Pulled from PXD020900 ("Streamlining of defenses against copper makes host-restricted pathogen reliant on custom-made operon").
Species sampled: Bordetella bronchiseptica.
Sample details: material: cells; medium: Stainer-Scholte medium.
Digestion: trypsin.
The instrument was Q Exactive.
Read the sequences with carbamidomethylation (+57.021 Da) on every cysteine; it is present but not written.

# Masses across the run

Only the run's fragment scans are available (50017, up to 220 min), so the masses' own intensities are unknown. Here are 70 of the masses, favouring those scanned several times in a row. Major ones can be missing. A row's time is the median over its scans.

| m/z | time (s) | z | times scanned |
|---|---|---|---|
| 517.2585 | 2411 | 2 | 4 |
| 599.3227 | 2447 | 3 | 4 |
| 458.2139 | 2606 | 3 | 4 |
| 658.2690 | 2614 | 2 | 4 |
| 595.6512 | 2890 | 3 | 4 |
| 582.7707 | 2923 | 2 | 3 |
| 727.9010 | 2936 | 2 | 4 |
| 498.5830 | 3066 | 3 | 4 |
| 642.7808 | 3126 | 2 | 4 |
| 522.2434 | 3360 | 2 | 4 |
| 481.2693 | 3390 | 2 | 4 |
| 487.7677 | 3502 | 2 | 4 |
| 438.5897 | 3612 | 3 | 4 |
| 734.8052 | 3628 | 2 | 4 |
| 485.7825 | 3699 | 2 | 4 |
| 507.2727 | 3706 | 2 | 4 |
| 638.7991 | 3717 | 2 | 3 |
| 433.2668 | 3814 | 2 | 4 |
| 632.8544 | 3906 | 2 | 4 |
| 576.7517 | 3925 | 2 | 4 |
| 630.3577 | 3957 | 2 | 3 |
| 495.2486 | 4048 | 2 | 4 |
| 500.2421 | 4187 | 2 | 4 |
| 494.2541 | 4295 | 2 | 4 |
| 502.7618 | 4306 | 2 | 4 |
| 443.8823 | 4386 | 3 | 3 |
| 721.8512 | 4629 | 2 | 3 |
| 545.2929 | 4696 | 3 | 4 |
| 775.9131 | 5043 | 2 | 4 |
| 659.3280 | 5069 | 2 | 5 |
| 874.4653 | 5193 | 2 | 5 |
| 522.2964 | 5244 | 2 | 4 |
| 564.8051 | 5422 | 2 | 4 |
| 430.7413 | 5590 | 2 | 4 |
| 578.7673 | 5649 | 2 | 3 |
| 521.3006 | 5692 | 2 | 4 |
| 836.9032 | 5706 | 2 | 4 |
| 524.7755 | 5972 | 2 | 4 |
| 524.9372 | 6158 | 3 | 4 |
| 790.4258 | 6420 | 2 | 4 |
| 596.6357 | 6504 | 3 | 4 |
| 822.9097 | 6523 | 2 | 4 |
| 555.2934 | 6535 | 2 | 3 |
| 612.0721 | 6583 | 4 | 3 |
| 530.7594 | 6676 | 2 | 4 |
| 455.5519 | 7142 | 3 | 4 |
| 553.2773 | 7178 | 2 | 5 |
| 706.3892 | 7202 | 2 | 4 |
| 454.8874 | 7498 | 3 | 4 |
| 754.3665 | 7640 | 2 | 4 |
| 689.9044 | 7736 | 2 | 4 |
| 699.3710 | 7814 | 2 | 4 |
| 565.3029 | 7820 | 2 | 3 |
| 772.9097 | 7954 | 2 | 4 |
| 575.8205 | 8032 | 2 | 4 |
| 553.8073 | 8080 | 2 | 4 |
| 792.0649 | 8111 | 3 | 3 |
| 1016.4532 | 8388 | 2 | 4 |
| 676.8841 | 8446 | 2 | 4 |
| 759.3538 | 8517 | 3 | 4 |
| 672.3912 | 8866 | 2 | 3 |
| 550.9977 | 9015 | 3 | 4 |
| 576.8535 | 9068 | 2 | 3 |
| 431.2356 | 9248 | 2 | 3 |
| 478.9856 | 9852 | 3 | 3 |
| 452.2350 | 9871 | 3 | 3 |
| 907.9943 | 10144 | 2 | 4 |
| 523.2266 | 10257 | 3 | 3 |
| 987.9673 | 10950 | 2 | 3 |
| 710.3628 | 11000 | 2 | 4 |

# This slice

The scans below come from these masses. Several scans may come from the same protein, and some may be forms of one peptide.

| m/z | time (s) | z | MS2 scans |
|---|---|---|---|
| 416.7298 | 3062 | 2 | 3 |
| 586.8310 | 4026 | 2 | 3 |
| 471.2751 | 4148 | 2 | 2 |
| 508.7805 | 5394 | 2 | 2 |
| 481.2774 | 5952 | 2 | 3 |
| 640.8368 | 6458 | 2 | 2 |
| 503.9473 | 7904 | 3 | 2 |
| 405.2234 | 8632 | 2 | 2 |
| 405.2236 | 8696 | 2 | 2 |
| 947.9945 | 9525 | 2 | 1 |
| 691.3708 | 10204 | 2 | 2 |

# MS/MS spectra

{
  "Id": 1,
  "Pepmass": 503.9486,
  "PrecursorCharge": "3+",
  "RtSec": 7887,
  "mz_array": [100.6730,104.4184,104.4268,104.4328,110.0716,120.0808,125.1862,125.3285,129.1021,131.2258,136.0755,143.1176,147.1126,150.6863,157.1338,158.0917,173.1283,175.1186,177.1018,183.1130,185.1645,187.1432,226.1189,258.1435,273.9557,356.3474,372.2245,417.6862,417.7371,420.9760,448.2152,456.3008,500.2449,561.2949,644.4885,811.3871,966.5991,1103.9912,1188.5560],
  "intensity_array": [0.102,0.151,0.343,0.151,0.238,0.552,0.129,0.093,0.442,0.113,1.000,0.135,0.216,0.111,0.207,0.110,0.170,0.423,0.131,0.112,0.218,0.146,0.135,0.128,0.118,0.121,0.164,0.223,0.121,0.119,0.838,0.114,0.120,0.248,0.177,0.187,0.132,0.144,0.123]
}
Putative peptide: KGSVLTLSYLGSER
Confidence in the match: 90%
Also possible: none
Source protein: Enoyl-[acyl-carrier-protein] reductase [NADH] (fabI, A0ABR4RI26)
Marked peaks:
immonium Y: 136.0755
y1-17: 158.0917
y1: 175.1186
int. LGS: 258.1435
b4: 372.2245
y4: 448.2152
y5: 561.2949
y7: 811.3871

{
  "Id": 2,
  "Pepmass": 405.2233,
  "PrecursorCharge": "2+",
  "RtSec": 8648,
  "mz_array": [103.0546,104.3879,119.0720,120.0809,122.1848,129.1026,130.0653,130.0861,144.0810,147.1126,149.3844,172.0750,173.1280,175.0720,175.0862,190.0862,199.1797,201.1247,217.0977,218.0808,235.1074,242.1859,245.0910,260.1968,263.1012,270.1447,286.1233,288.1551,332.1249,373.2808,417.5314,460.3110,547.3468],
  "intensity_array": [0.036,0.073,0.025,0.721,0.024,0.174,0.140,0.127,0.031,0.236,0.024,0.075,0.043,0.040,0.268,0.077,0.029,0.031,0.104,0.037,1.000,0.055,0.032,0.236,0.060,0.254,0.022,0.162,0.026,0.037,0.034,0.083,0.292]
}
Putative peptide: DFSSILK
Confidence in the match: 99%
Also possible: none
Source protein: Enoyl-[acyl-carrier-protein] reductase [NADH] (fabI, A0ABR4RI26)
Marked peaks:
immonium F: 120.0809
y1-18: 129.1026
y1-17: 130.0861
y1: 147.1126
int. SI-28: 173.1280
int. SS: 175.0720
int. SI: 201.1247
a2: 235.1074
y2-18: 242.1859
b2-18: 245.0910
y2: 260.1968
b2: 263.1012
int. SSI-18: 270.1447
int. SSI: 288.1551
b3-18: 332.1249
y3: 373.2808
y4: 460.3110
y5: 547.3468

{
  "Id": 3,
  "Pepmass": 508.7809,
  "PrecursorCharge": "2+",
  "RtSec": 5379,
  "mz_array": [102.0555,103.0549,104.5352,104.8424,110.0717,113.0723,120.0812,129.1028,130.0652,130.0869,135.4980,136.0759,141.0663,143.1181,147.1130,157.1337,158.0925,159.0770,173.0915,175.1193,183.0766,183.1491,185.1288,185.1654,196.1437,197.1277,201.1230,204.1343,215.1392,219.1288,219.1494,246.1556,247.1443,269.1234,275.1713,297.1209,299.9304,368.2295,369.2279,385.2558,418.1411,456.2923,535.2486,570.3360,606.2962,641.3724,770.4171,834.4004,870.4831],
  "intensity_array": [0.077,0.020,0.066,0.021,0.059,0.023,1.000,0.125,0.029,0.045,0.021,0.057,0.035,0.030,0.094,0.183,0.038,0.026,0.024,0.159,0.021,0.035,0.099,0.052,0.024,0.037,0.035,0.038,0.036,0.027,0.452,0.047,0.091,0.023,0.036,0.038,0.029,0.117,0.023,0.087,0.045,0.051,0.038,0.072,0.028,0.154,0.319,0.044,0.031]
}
Putative peptide: FVEANAPLR
Confidence in the match: 99%
Also possible: none
Source protein: Enoyl-[acyl-carrier-protein] reductase [NADH] (fabI, A0ABR4RI26)
Marked peaks:
immonium E: 102.0555
immonium F: 120.0812
y1-17: 158.0925
y1: 175.1193
a2: 219.1494
b2: 247.1443
y3-17: 368.2295
y3: 385.2558
y4: 456.2923
y5: 570.3360
y6: 641.3724
y7: 770.4171

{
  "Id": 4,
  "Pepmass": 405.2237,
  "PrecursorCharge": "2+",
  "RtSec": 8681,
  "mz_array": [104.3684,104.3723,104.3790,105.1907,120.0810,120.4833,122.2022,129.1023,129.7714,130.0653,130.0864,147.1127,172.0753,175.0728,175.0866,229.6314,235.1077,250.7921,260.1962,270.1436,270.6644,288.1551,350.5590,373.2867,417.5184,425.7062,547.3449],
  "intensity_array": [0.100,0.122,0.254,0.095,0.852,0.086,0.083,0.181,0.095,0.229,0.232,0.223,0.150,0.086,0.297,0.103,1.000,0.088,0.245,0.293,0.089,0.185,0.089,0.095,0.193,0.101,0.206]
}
The same precursor as scan 2. The peaks in common include that scan's y1, y2, y3 and y5.
Putative peptide: DFSSILK
Confidence in the match: 99%
Also possible: none
Source protein: Enoyl-[acyl-carrier-protein] reductase [NADH] (fabI, A0ABR4RI26)
Marked peaks:
immonium F: 120.0810
y1-18: 129.1023
y1-17: 130.0864
y1: 147.1127
int. SS: 175.0728
a2: 235.1077
y2: 260.1962
int. SSI-18: 270.1436
int. SSI: 288.1551
y3: 373.2867
y5: 547.3449

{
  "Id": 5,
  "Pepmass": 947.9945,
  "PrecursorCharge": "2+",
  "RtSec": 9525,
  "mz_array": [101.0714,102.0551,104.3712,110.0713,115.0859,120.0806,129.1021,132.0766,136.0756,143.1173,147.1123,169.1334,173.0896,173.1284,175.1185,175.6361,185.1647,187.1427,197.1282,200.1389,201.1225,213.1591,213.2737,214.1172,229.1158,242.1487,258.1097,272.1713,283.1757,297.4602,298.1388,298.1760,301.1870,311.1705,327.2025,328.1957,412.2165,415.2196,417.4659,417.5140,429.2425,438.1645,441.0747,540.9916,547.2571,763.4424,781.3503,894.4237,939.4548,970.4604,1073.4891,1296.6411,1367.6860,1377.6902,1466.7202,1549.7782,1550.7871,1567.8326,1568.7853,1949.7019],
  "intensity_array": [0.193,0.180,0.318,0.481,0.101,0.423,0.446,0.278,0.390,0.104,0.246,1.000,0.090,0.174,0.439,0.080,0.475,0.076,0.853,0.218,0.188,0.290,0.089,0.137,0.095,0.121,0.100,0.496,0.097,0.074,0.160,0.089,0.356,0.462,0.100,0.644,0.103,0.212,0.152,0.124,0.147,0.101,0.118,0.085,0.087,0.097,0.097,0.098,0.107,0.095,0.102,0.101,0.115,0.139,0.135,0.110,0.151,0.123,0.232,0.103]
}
Putative peptide: no peptide assigned

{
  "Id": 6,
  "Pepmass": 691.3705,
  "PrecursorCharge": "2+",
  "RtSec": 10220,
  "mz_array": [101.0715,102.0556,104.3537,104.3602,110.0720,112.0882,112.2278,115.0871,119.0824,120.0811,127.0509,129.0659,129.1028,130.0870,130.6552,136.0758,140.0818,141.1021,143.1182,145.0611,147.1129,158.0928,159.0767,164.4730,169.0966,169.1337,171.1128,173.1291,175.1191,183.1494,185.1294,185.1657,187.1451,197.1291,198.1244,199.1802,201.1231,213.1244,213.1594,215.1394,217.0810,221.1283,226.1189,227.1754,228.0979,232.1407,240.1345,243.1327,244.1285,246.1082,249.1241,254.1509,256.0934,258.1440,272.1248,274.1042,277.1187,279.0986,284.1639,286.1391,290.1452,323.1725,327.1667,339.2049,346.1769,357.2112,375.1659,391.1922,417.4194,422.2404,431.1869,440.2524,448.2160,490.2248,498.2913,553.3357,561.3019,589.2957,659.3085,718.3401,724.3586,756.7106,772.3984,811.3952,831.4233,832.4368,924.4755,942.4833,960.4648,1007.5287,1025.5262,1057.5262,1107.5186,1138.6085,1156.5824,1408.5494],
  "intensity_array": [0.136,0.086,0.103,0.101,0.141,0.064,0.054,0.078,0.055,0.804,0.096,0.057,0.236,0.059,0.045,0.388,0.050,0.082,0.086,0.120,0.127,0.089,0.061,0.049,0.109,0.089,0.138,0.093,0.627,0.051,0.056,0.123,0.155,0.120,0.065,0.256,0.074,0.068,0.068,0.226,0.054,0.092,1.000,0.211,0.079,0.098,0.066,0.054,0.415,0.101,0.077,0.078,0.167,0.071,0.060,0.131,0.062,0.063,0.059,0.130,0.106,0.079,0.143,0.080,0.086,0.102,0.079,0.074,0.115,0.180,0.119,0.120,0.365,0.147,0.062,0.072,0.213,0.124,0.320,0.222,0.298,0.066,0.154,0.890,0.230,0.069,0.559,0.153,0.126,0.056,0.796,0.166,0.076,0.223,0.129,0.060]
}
Relative to scan 1, this peptide measures about 128.10 Da lighter. Recurring here: scan 1's y1, y4, y5 and y7. Moved by the same mass: that scan's b4 to 244.1285 (b3 here).
Putative peptide: GSVLTLSYLGSER
Confidence in the match: 99%
Also possible: none
Source protein: Enoyl-[acyl-carrier-protein] reductase [NADH] (fabI, A0ABR4RI26)
Marked peaks:
immonium E: 102.0556
immonium R-17: 112.0882
b2-18: 127.0509
immonium Y: 136.0758
int. LG-28: 143.1182
b2: 145.0611
y1-17: 158.0928
int. LG: 171.1128
int. LS-28: 173.1291
y1: 175.1191
int. VL-28: 185.1657
int. LT-28: 187.1451
int. LT-18: 197.1291
int. LS: 201.1231
int. VL: 213.1594
int. LT: 215.1394
int. SE: 217.0810
b3-18: 226.1189
int. LGS-18: 240.1345
b3: 244.1285
int. GSE-18: 256.0934
int. LGS: 258.1440
int. GSE: 274.1042
b4-18: 339.2049
b4: 357.2112
y3: 391.1922
y4-17: 431.1869
b5-18: 440.2524
y4: 448.2160
b6-18: 553.3357
y5: 561.3019
y6: 724.3586
y7: 811.3952
y8: 924.4755
y9-18: 1007.5287
y9: 1025.5262
y10: 1138.6085

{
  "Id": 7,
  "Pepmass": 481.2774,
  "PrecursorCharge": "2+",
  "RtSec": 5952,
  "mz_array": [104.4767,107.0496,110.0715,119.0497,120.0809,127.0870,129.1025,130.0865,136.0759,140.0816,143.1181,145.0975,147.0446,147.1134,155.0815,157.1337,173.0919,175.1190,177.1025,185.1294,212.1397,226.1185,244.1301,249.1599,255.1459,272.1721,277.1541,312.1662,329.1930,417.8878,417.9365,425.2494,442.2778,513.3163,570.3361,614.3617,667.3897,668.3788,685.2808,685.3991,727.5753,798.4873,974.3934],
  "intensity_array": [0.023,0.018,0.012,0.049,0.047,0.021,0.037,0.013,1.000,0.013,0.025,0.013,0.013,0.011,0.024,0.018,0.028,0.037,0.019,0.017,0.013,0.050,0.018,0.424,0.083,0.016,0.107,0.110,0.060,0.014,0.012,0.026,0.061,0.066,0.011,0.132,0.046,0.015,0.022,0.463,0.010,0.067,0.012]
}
Putative peptide: YLATALGPR
Confidence in the match: 99%
Also possible: none
Source protein: Enoyl-[acyl-carrier-protein] reductase [NADH] (fabI, A0ABR4RI26)
Marked peaks:
int. GP-28: 127.0870
immonium Y: 136.0759
int. AT-28: 145.0975
int. GP: 155.0815
int. LA-28: 157.1337
int. AT: 173.0919
y1: 175.1190
int. LA: 185.1294
int. ATA-18: 226.1185
int. ATA: 244.1301
a2: 249.1599
y2-17: 255.1459
y2: 272.1721
b2: 277.1541
y3-17: 312.1662
y3: 329.1930
y4-17: 425.2494
y4: 442.2778
y5: 513.3163
y6: 614.3617
y7-18: 667.3897
y7-17: 668.3788
y7: 685.3991
y8: 798.4873

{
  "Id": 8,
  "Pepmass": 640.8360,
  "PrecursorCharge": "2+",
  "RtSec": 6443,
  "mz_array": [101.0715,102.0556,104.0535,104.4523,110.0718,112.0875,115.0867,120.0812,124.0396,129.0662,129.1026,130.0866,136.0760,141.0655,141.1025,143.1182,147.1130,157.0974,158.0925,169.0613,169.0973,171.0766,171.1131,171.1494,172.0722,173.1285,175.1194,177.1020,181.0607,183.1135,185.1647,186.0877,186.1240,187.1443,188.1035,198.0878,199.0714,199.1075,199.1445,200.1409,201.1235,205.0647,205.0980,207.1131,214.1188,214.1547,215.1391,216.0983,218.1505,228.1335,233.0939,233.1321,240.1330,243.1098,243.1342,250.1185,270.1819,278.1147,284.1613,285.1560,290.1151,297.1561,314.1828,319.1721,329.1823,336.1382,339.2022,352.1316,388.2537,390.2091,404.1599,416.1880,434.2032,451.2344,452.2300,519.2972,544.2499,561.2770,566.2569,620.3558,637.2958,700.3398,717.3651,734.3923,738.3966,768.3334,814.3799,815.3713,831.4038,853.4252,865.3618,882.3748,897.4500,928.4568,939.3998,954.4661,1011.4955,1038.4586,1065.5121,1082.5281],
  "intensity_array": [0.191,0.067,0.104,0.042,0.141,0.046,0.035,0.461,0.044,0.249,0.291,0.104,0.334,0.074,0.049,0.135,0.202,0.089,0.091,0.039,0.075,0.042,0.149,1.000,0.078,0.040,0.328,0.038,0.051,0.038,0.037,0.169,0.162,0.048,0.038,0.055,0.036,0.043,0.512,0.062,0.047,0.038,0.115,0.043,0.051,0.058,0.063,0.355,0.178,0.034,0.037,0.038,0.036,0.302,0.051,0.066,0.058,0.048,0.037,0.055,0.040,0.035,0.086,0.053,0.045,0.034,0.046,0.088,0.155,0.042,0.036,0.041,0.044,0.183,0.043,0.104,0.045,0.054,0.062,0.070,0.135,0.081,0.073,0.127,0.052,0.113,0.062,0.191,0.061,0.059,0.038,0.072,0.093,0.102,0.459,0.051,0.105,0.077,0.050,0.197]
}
Putative peptide: VVANYNTMGLAK
Confidence in the match: 99%
Also possible: none
Source protein: Enoyl-[acyl-carrier-protein] reductase [NADH] (fabI, A0ABR4RI26)
Marked peaks:
immonium M: 104.0535
y1-18: 129.1026
y1-17: 130.0866
immonium Y: 136.0760
y1: 147.1130
a2: 171.1494
b2: 199.1445
y2-18: 200.1409
y2-17: 201.1235
y2: 218.1505
b3: 270.1819
int. VAN: 285.1560
int. TMG: 290.1151
y4: 388.2537
int. NTMG: 404.1599
y5: 519.2972
y7-17: 717.3651
y7: 734.3923
y8: 897.4500
y9: 1011.4955
y10-17: 1065.5121
y10: 1082.5281

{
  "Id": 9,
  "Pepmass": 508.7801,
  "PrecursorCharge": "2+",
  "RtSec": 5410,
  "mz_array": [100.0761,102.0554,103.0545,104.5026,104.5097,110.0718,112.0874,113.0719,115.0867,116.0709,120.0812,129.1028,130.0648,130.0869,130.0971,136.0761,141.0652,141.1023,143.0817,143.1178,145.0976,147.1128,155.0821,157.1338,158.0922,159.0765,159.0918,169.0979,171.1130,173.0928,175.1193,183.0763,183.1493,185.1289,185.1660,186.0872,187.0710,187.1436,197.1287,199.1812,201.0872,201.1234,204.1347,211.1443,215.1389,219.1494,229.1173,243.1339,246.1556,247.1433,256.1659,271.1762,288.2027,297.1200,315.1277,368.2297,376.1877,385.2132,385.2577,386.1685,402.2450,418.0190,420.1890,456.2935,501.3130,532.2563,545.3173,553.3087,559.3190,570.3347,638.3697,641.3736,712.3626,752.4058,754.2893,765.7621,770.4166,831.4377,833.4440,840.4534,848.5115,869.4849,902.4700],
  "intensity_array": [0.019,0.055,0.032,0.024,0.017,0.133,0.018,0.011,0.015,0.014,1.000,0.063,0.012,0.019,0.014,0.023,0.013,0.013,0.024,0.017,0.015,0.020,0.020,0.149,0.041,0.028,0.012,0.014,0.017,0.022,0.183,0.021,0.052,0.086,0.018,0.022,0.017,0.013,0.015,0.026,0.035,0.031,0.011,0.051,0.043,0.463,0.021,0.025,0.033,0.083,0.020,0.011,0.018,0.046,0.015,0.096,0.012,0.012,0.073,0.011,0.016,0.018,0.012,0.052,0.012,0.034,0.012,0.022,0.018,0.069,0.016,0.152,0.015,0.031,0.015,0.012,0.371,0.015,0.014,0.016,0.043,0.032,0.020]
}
Same precursor as scan 3. Shared peaks include scan 3's b2, y1, y3, y4, y5, y6 and y7.
Putative peptide: FVEANAPLR
Confidence in the match: 99%
Also possible: none
Source protein: Enoyl-[acyl-carrier-protein] reductase [NADH] (fabI, A0ABR4RI26)
Marked peaks:
immonium E: 102.0554
immonium R-17: 112.0874
immonium F: 120.0812
int. AP-28: 141.1023
y1-17: 158.0922
int. AP: 169.0979
int. EA-28: 173.0928
y1: 175.1193
int. EA-18: 183.0763
int. PL-28: 183.1493
int. AN: 186.0872
int. EA: 201.0872
int. VE-28: 201.1234
int. PL: 211.1443
a2: 219.1494
int. VE: 229.1173
b2: 247.1433
y2-17: 271.1762
y2: 288.2027
int. EAN-18: 297.1200
int. EAN: 315.1277
y3-17: 368.2297
b3: 376.1877
y3: 385.2577
int. EANA: 386.1685
y4: 456.2935
y5-17: 553.3087
y5: 570.3347
y6: 641.3736
y7-18: 752.4058
y7: 770.4166
y8: 869.4849

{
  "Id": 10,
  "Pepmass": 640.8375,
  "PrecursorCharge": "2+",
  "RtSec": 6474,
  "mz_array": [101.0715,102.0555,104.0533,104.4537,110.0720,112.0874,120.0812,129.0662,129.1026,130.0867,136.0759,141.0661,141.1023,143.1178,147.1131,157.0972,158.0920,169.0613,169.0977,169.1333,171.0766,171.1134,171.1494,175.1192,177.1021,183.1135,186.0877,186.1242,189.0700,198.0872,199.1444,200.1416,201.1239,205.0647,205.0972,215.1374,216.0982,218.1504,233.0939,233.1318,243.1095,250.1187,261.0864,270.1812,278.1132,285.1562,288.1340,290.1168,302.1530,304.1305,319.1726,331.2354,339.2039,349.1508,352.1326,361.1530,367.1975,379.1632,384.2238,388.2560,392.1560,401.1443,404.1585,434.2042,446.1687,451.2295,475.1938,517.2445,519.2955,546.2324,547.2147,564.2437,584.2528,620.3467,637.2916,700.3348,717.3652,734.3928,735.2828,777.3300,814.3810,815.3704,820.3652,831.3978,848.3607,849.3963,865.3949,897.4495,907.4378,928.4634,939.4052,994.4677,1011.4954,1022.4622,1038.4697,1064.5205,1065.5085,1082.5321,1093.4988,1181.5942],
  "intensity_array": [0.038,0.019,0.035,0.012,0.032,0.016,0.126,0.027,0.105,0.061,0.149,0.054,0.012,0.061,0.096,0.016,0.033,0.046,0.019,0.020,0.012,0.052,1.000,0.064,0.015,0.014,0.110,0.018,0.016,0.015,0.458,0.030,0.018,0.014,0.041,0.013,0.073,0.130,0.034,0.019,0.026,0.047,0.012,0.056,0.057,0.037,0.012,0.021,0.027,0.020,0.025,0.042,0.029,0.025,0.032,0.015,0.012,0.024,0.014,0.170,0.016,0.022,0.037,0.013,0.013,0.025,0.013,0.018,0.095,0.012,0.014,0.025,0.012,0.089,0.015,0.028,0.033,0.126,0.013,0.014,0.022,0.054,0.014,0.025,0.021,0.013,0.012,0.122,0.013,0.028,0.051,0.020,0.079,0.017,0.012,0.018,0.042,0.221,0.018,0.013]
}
The same precursor as scan 8. Recurring here: that scan's y1, y2, y4, y5, y7, y8, y9 and y10.
Putative peptide: VVANYNTMGLAK
Confidence in the match: 99%
Also possible: none
Source protein: Enoyl-[acyl-carrier-protein] reductase [NADH] (fabI, A0ABR4RI26)
Marked peaks:
immonium M: 104.0533
y1-18: 129.1026
y1-17: 130.0867
immonium Y: 136.0759
int. VA-28: 143.1178
y1: 147.1131
int. AN-28: 158.0920
int. VA: 171.1134
a2: 171.1494
int. AN: 186.0877
int. MG: 189.0700
int. NT-18: 198.0872
b2: 199.1444
y2-18: 200.1416
y2-17: 201.1239
int. NT: 216.0982
y2: 218.1504
int. TM: 233.0939
int. NY-28: 250.1187
b3: 270.1812
int. NY: 278.1132
int. VAN: 285.1562
int. TMG: 290.1168
int. MGL: 302.1530
y3: 331.2354
int. ANY: 349.1508
int. YNT-18: 361.1530
b4-17: 367.1975
int. YNT: 379.1632
b4: 384.2238
y4: 388.2560
int. NYN: 392.1560
int. NTMG: 404.1585
y5: 519.2955
y6: 620.3467
y7-17: 717.3652
y7: 734.3928
y8: 897.4495
y9-17: 994.4677
y9: 1011.4954
y10-18: 1064.5205
y10-17: 1065.5085
y10: 1082.5321
y11: 1181.5942

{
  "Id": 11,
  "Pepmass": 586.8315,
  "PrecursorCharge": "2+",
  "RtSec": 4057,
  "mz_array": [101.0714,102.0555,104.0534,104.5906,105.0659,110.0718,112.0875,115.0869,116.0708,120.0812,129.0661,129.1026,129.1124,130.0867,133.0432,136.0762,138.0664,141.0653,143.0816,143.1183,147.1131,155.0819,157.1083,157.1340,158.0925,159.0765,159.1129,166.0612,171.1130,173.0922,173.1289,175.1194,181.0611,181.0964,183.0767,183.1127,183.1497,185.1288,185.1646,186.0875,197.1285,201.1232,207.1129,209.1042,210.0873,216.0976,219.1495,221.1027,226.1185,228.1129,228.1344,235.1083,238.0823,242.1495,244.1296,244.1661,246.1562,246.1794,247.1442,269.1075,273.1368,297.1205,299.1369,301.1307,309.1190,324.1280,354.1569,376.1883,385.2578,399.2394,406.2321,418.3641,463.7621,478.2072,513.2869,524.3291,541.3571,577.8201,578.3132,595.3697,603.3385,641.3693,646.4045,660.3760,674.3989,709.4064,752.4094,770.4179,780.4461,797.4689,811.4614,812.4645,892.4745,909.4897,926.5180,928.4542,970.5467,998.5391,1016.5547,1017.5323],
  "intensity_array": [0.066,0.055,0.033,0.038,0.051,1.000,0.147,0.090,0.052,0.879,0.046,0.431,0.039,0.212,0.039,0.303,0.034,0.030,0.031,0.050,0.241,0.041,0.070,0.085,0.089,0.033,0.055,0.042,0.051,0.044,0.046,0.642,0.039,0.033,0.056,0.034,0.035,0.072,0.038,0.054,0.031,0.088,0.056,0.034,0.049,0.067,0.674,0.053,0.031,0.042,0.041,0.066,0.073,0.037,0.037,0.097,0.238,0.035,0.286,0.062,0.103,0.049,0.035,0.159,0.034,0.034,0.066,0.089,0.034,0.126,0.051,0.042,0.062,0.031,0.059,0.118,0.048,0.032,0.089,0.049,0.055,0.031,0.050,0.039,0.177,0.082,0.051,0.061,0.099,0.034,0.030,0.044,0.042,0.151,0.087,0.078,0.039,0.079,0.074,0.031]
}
Against scan 3, this peptide measures about 156.10 Da heavier. The peaks in common include that scan's b2 and y1. Shifted by that mass: that scan's y3 to 541.3571 (y4 here), y6 to 797.4689 (y7 here), y7 to 926.5180 (y8 here).
Putative peptide: FVEANAPLRR
Confidence in the match: 70%
Also possible: none
Source protein: Enoyl-[acyl-carrier-protein] reductase [NADH] (fabI, A0ABR4RI26), if the peptide is right
Marked peaks:
immonium E: 102.0555
immonium R-17: 112.0875
immonium F: 120.0812
immonium R: 129.1124
y1-18: 157.1083
y1-17: 158.0925
y1: 175.1194
a2: 219.1495
b2: 247.1442
b3: 376.1883
y7^2: 399.2394
y8^2: 463.7621
y4-17: 524.3291
y4: 541.3571
p-18^2: 577.8201
p-17^2: 578.3132
y5-17: 595.3697
y6-17: 709.4064
y7-17: 780.4461
y7: 797.4689
y8-17: 909.4897
y8: 926.5180
a9: 970.5467
b9: 998.5391

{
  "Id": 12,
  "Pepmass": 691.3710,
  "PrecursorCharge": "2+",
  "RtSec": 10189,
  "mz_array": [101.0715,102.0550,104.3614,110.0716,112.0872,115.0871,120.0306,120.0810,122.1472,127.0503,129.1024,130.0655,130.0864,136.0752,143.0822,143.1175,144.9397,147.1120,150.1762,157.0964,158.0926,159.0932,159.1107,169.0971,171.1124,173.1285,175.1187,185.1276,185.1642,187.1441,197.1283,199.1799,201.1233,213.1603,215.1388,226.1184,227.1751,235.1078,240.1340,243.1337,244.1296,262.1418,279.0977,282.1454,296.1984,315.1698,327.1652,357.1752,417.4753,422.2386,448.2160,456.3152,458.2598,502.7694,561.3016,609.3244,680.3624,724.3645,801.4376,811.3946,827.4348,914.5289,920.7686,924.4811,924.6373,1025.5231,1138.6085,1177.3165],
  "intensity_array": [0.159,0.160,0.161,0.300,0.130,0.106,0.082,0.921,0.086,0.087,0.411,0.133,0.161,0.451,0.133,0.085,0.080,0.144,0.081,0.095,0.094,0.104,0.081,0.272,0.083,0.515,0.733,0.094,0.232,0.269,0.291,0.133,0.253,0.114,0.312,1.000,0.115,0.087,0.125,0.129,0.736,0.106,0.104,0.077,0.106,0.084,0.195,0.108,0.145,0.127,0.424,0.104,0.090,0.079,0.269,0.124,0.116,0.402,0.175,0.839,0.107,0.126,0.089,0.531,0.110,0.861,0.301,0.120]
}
The same precursor as scan 6. The peaks in common include that scan's y1, y4, y5, y6, y7, y8, y9 and y10.
Putative peptide: GSVLTLSYLGSER
Confidence in the match: 99%
Also possible: none
Source protein: Enoyl-[acyl-carrier-protein] reductase [NADH] (fabI, A0ABR4RI26)
Marked peaks:
immonium E: 102.0550
immonium R-17: 112.0872
b2-18: 127.0503
immonium Y: 136.0752
int. LG-28: 143.1175
y1-17: 158.0926
int. LG: 171.1124
int. LS-28: 173.1285
y1: 175.1187
int. VL-28: 185.1642
int. LT-28: 187.1441
int. LT-18: 197.1283
int. LS: 201.1233
int. VL: 213.1603
int. LT: 215.1388
b3-18: 226.1184
b3: 244.1296
y4: 448.2160
b5: 458.2598
y5: 561.3016
y6: 724.3645
y7: 811.3946
y8: 924.4811
y9: 1025.5231
y10: 1138.6085

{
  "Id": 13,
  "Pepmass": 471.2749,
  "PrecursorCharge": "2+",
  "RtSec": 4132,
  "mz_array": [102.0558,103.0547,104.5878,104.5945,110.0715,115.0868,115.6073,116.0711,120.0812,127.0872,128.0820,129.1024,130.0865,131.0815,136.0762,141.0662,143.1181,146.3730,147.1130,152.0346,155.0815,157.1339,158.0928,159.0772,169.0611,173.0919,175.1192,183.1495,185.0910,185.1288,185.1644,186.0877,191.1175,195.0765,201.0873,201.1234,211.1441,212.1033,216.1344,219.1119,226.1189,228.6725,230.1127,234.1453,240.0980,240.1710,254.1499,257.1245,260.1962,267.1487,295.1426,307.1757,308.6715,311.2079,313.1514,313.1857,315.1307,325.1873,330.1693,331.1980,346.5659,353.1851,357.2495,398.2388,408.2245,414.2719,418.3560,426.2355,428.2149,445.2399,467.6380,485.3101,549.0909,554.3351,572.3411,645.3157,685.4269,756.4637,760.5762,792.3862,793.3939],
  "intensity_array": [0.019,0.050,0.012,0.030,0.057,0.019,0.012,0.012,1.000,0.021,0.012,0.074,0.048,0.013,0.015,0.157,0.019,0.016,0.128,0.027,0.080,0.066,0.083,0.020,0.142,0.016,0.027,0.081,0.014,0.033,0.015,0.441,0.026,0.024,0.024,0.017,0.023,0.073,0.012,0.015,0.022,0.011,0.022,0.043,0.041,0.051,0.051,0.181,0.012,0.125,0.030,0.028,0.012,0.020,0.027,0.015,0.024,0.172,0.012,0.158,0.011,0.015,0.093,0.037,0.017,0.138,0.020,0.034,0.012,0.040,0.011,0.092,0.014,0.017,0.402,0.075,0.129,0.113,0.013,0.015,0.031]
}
Putative peptide: ANAISAGPIK
Confidence in the match: 99%
Also possible: none
Source protein: Enoyl-[acyl-carrier-protein] reductase [NADH] (fabI, A0ABR4RI26)
Marked peaks:
y1-18: 129.1024
y1-17: 130.0865
y1: 147.1130
a2: 158.0928
b2-17: 169.0611
b2: 186.0877
int. AGP: 226.1189
b3-17: 240.0980
b3: 257.1245
y2: 260.1962
int. SAGP: 313.1514
b4-17: 353.1851
y3: 357.2495
y4: 414.2719
y5: 485.3101
y6-18: 554.3351
y6: 572.3411
y7: 685.4269
y8: 756.4637

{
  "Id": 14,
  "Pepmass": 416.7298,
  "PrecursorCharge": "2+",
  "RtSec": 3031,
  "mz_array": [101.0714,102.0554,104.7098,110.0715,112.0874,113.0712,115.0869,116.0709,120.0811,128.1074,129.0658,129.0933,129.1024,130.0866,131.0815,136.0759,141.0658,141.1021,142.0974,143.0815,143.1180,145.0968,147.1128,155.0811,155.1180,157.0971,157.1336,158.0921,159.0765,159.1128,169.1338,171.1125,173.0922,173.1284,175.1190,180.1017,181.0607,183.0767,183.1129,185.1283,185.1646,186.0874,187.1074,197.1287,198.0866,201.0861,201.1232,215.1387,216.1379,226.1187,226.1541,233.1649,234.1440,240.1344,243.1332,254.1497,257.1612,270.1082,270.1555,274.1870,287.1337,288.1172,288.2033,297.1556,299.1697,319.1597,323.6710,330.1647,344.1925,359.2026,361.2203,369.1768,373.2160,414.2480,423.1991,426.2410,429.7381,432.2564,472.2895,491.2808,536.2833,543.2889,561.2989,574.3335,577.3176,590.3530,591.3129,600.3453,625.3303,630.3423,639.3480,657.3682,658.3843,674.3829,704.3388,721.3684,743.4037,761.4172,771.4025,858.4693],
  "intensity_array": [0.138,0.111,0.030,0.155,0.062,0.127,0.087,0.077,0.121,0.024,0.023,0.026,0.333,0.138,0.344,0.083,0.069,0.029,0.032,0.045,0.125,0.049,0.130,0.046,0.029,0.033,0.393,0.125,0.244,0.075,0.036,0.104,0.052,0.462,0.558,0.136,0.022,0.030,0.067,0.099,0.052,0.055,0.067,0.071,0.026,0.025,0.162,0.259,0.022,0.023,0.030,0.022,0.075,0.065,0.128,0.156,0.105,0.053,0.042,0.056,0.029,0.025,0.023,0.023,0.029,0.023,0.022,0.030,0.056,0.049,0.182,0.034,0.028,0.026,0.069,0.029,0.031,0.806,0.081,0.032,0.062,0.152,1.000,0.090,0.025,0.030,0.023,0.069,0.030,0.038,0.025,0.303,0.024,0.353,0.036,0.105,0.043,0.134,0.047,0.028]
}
Putative peptide: ASLEASVR
Confidence in the match: 99%
Also possible: none
Source protein: Enoyl-[acyl-carrier-protein] reductase [NADH] (fabI, A0ABR4RI26)
Marked peaks:
immonium E: 102.0554
immonium R-17: 112.0874
a2: 131.0815
b2-18: 141.0658
y1-17: 158.0921
b2: 159.0765
int. SV-28: 159.1128
int. EA-28: 173.0922
int. SL-28: 173.1284
y1: 175.1190
int. EA-18: 183.0767
int. SL-18: 183.1129
int. SV: 187.1074
int. EA: 201.0861
int. SL: 201.1232
int. LE-28: 215.1387
int. LE: 243.1332
b3-18: 254.1497
y2-17: 257.1612
int. EAS-18: 270.1082
y2: 274.1870
int. EAS: 288.1172
int. SLE: 330.1647
y3-17: 344.1925
y3: 361.2203
y4-18: 414.2480
y4: 432.2564
y5-18: 543.2889
y5: 561.2989
y6: 674.3829
y7-18: 743.4037
y7: 761.4172

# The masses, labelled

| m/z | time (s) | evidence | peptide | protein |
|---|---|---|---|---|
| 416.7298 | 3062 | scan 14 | ASLEASVR | fabI |
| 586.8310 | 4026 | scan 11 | FVEANAPLRR (uncertain) | fabI, if the peptide is right |
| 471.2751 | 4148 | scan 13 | ANAISAGPIK | fabI |
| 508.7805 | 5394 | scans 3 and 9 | FVEANAPLR | fabI |
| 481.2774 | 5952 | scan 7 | YLATALGPR | fabI |
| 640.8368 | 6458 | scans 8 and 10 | VVANYNTMGLAK | fabI |
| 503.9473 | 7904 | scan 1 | KGSVLTLSYLGSER | fabI |
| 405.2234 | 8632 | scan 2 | DFSSILK | fabI |
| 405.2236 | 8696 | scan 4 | DFSSILK | fabI |
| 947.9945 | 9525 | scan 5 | no label | - |
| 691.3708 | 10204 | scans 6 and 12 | GSVLTLSYLGSER | fabI |

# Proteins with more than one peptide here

- Scans 1, 2, 3, 4, 6, 7, 8, 9, 10, 12, 13 and 14: 8 peptides of Enoyl-[acyl-carrier-protein] reductase [NADH] (fabI, A0ABR4RI26). These scans cover residues 139-181, 185-194 and 203-218 of its 261 residues. Scan 11 may belong here too.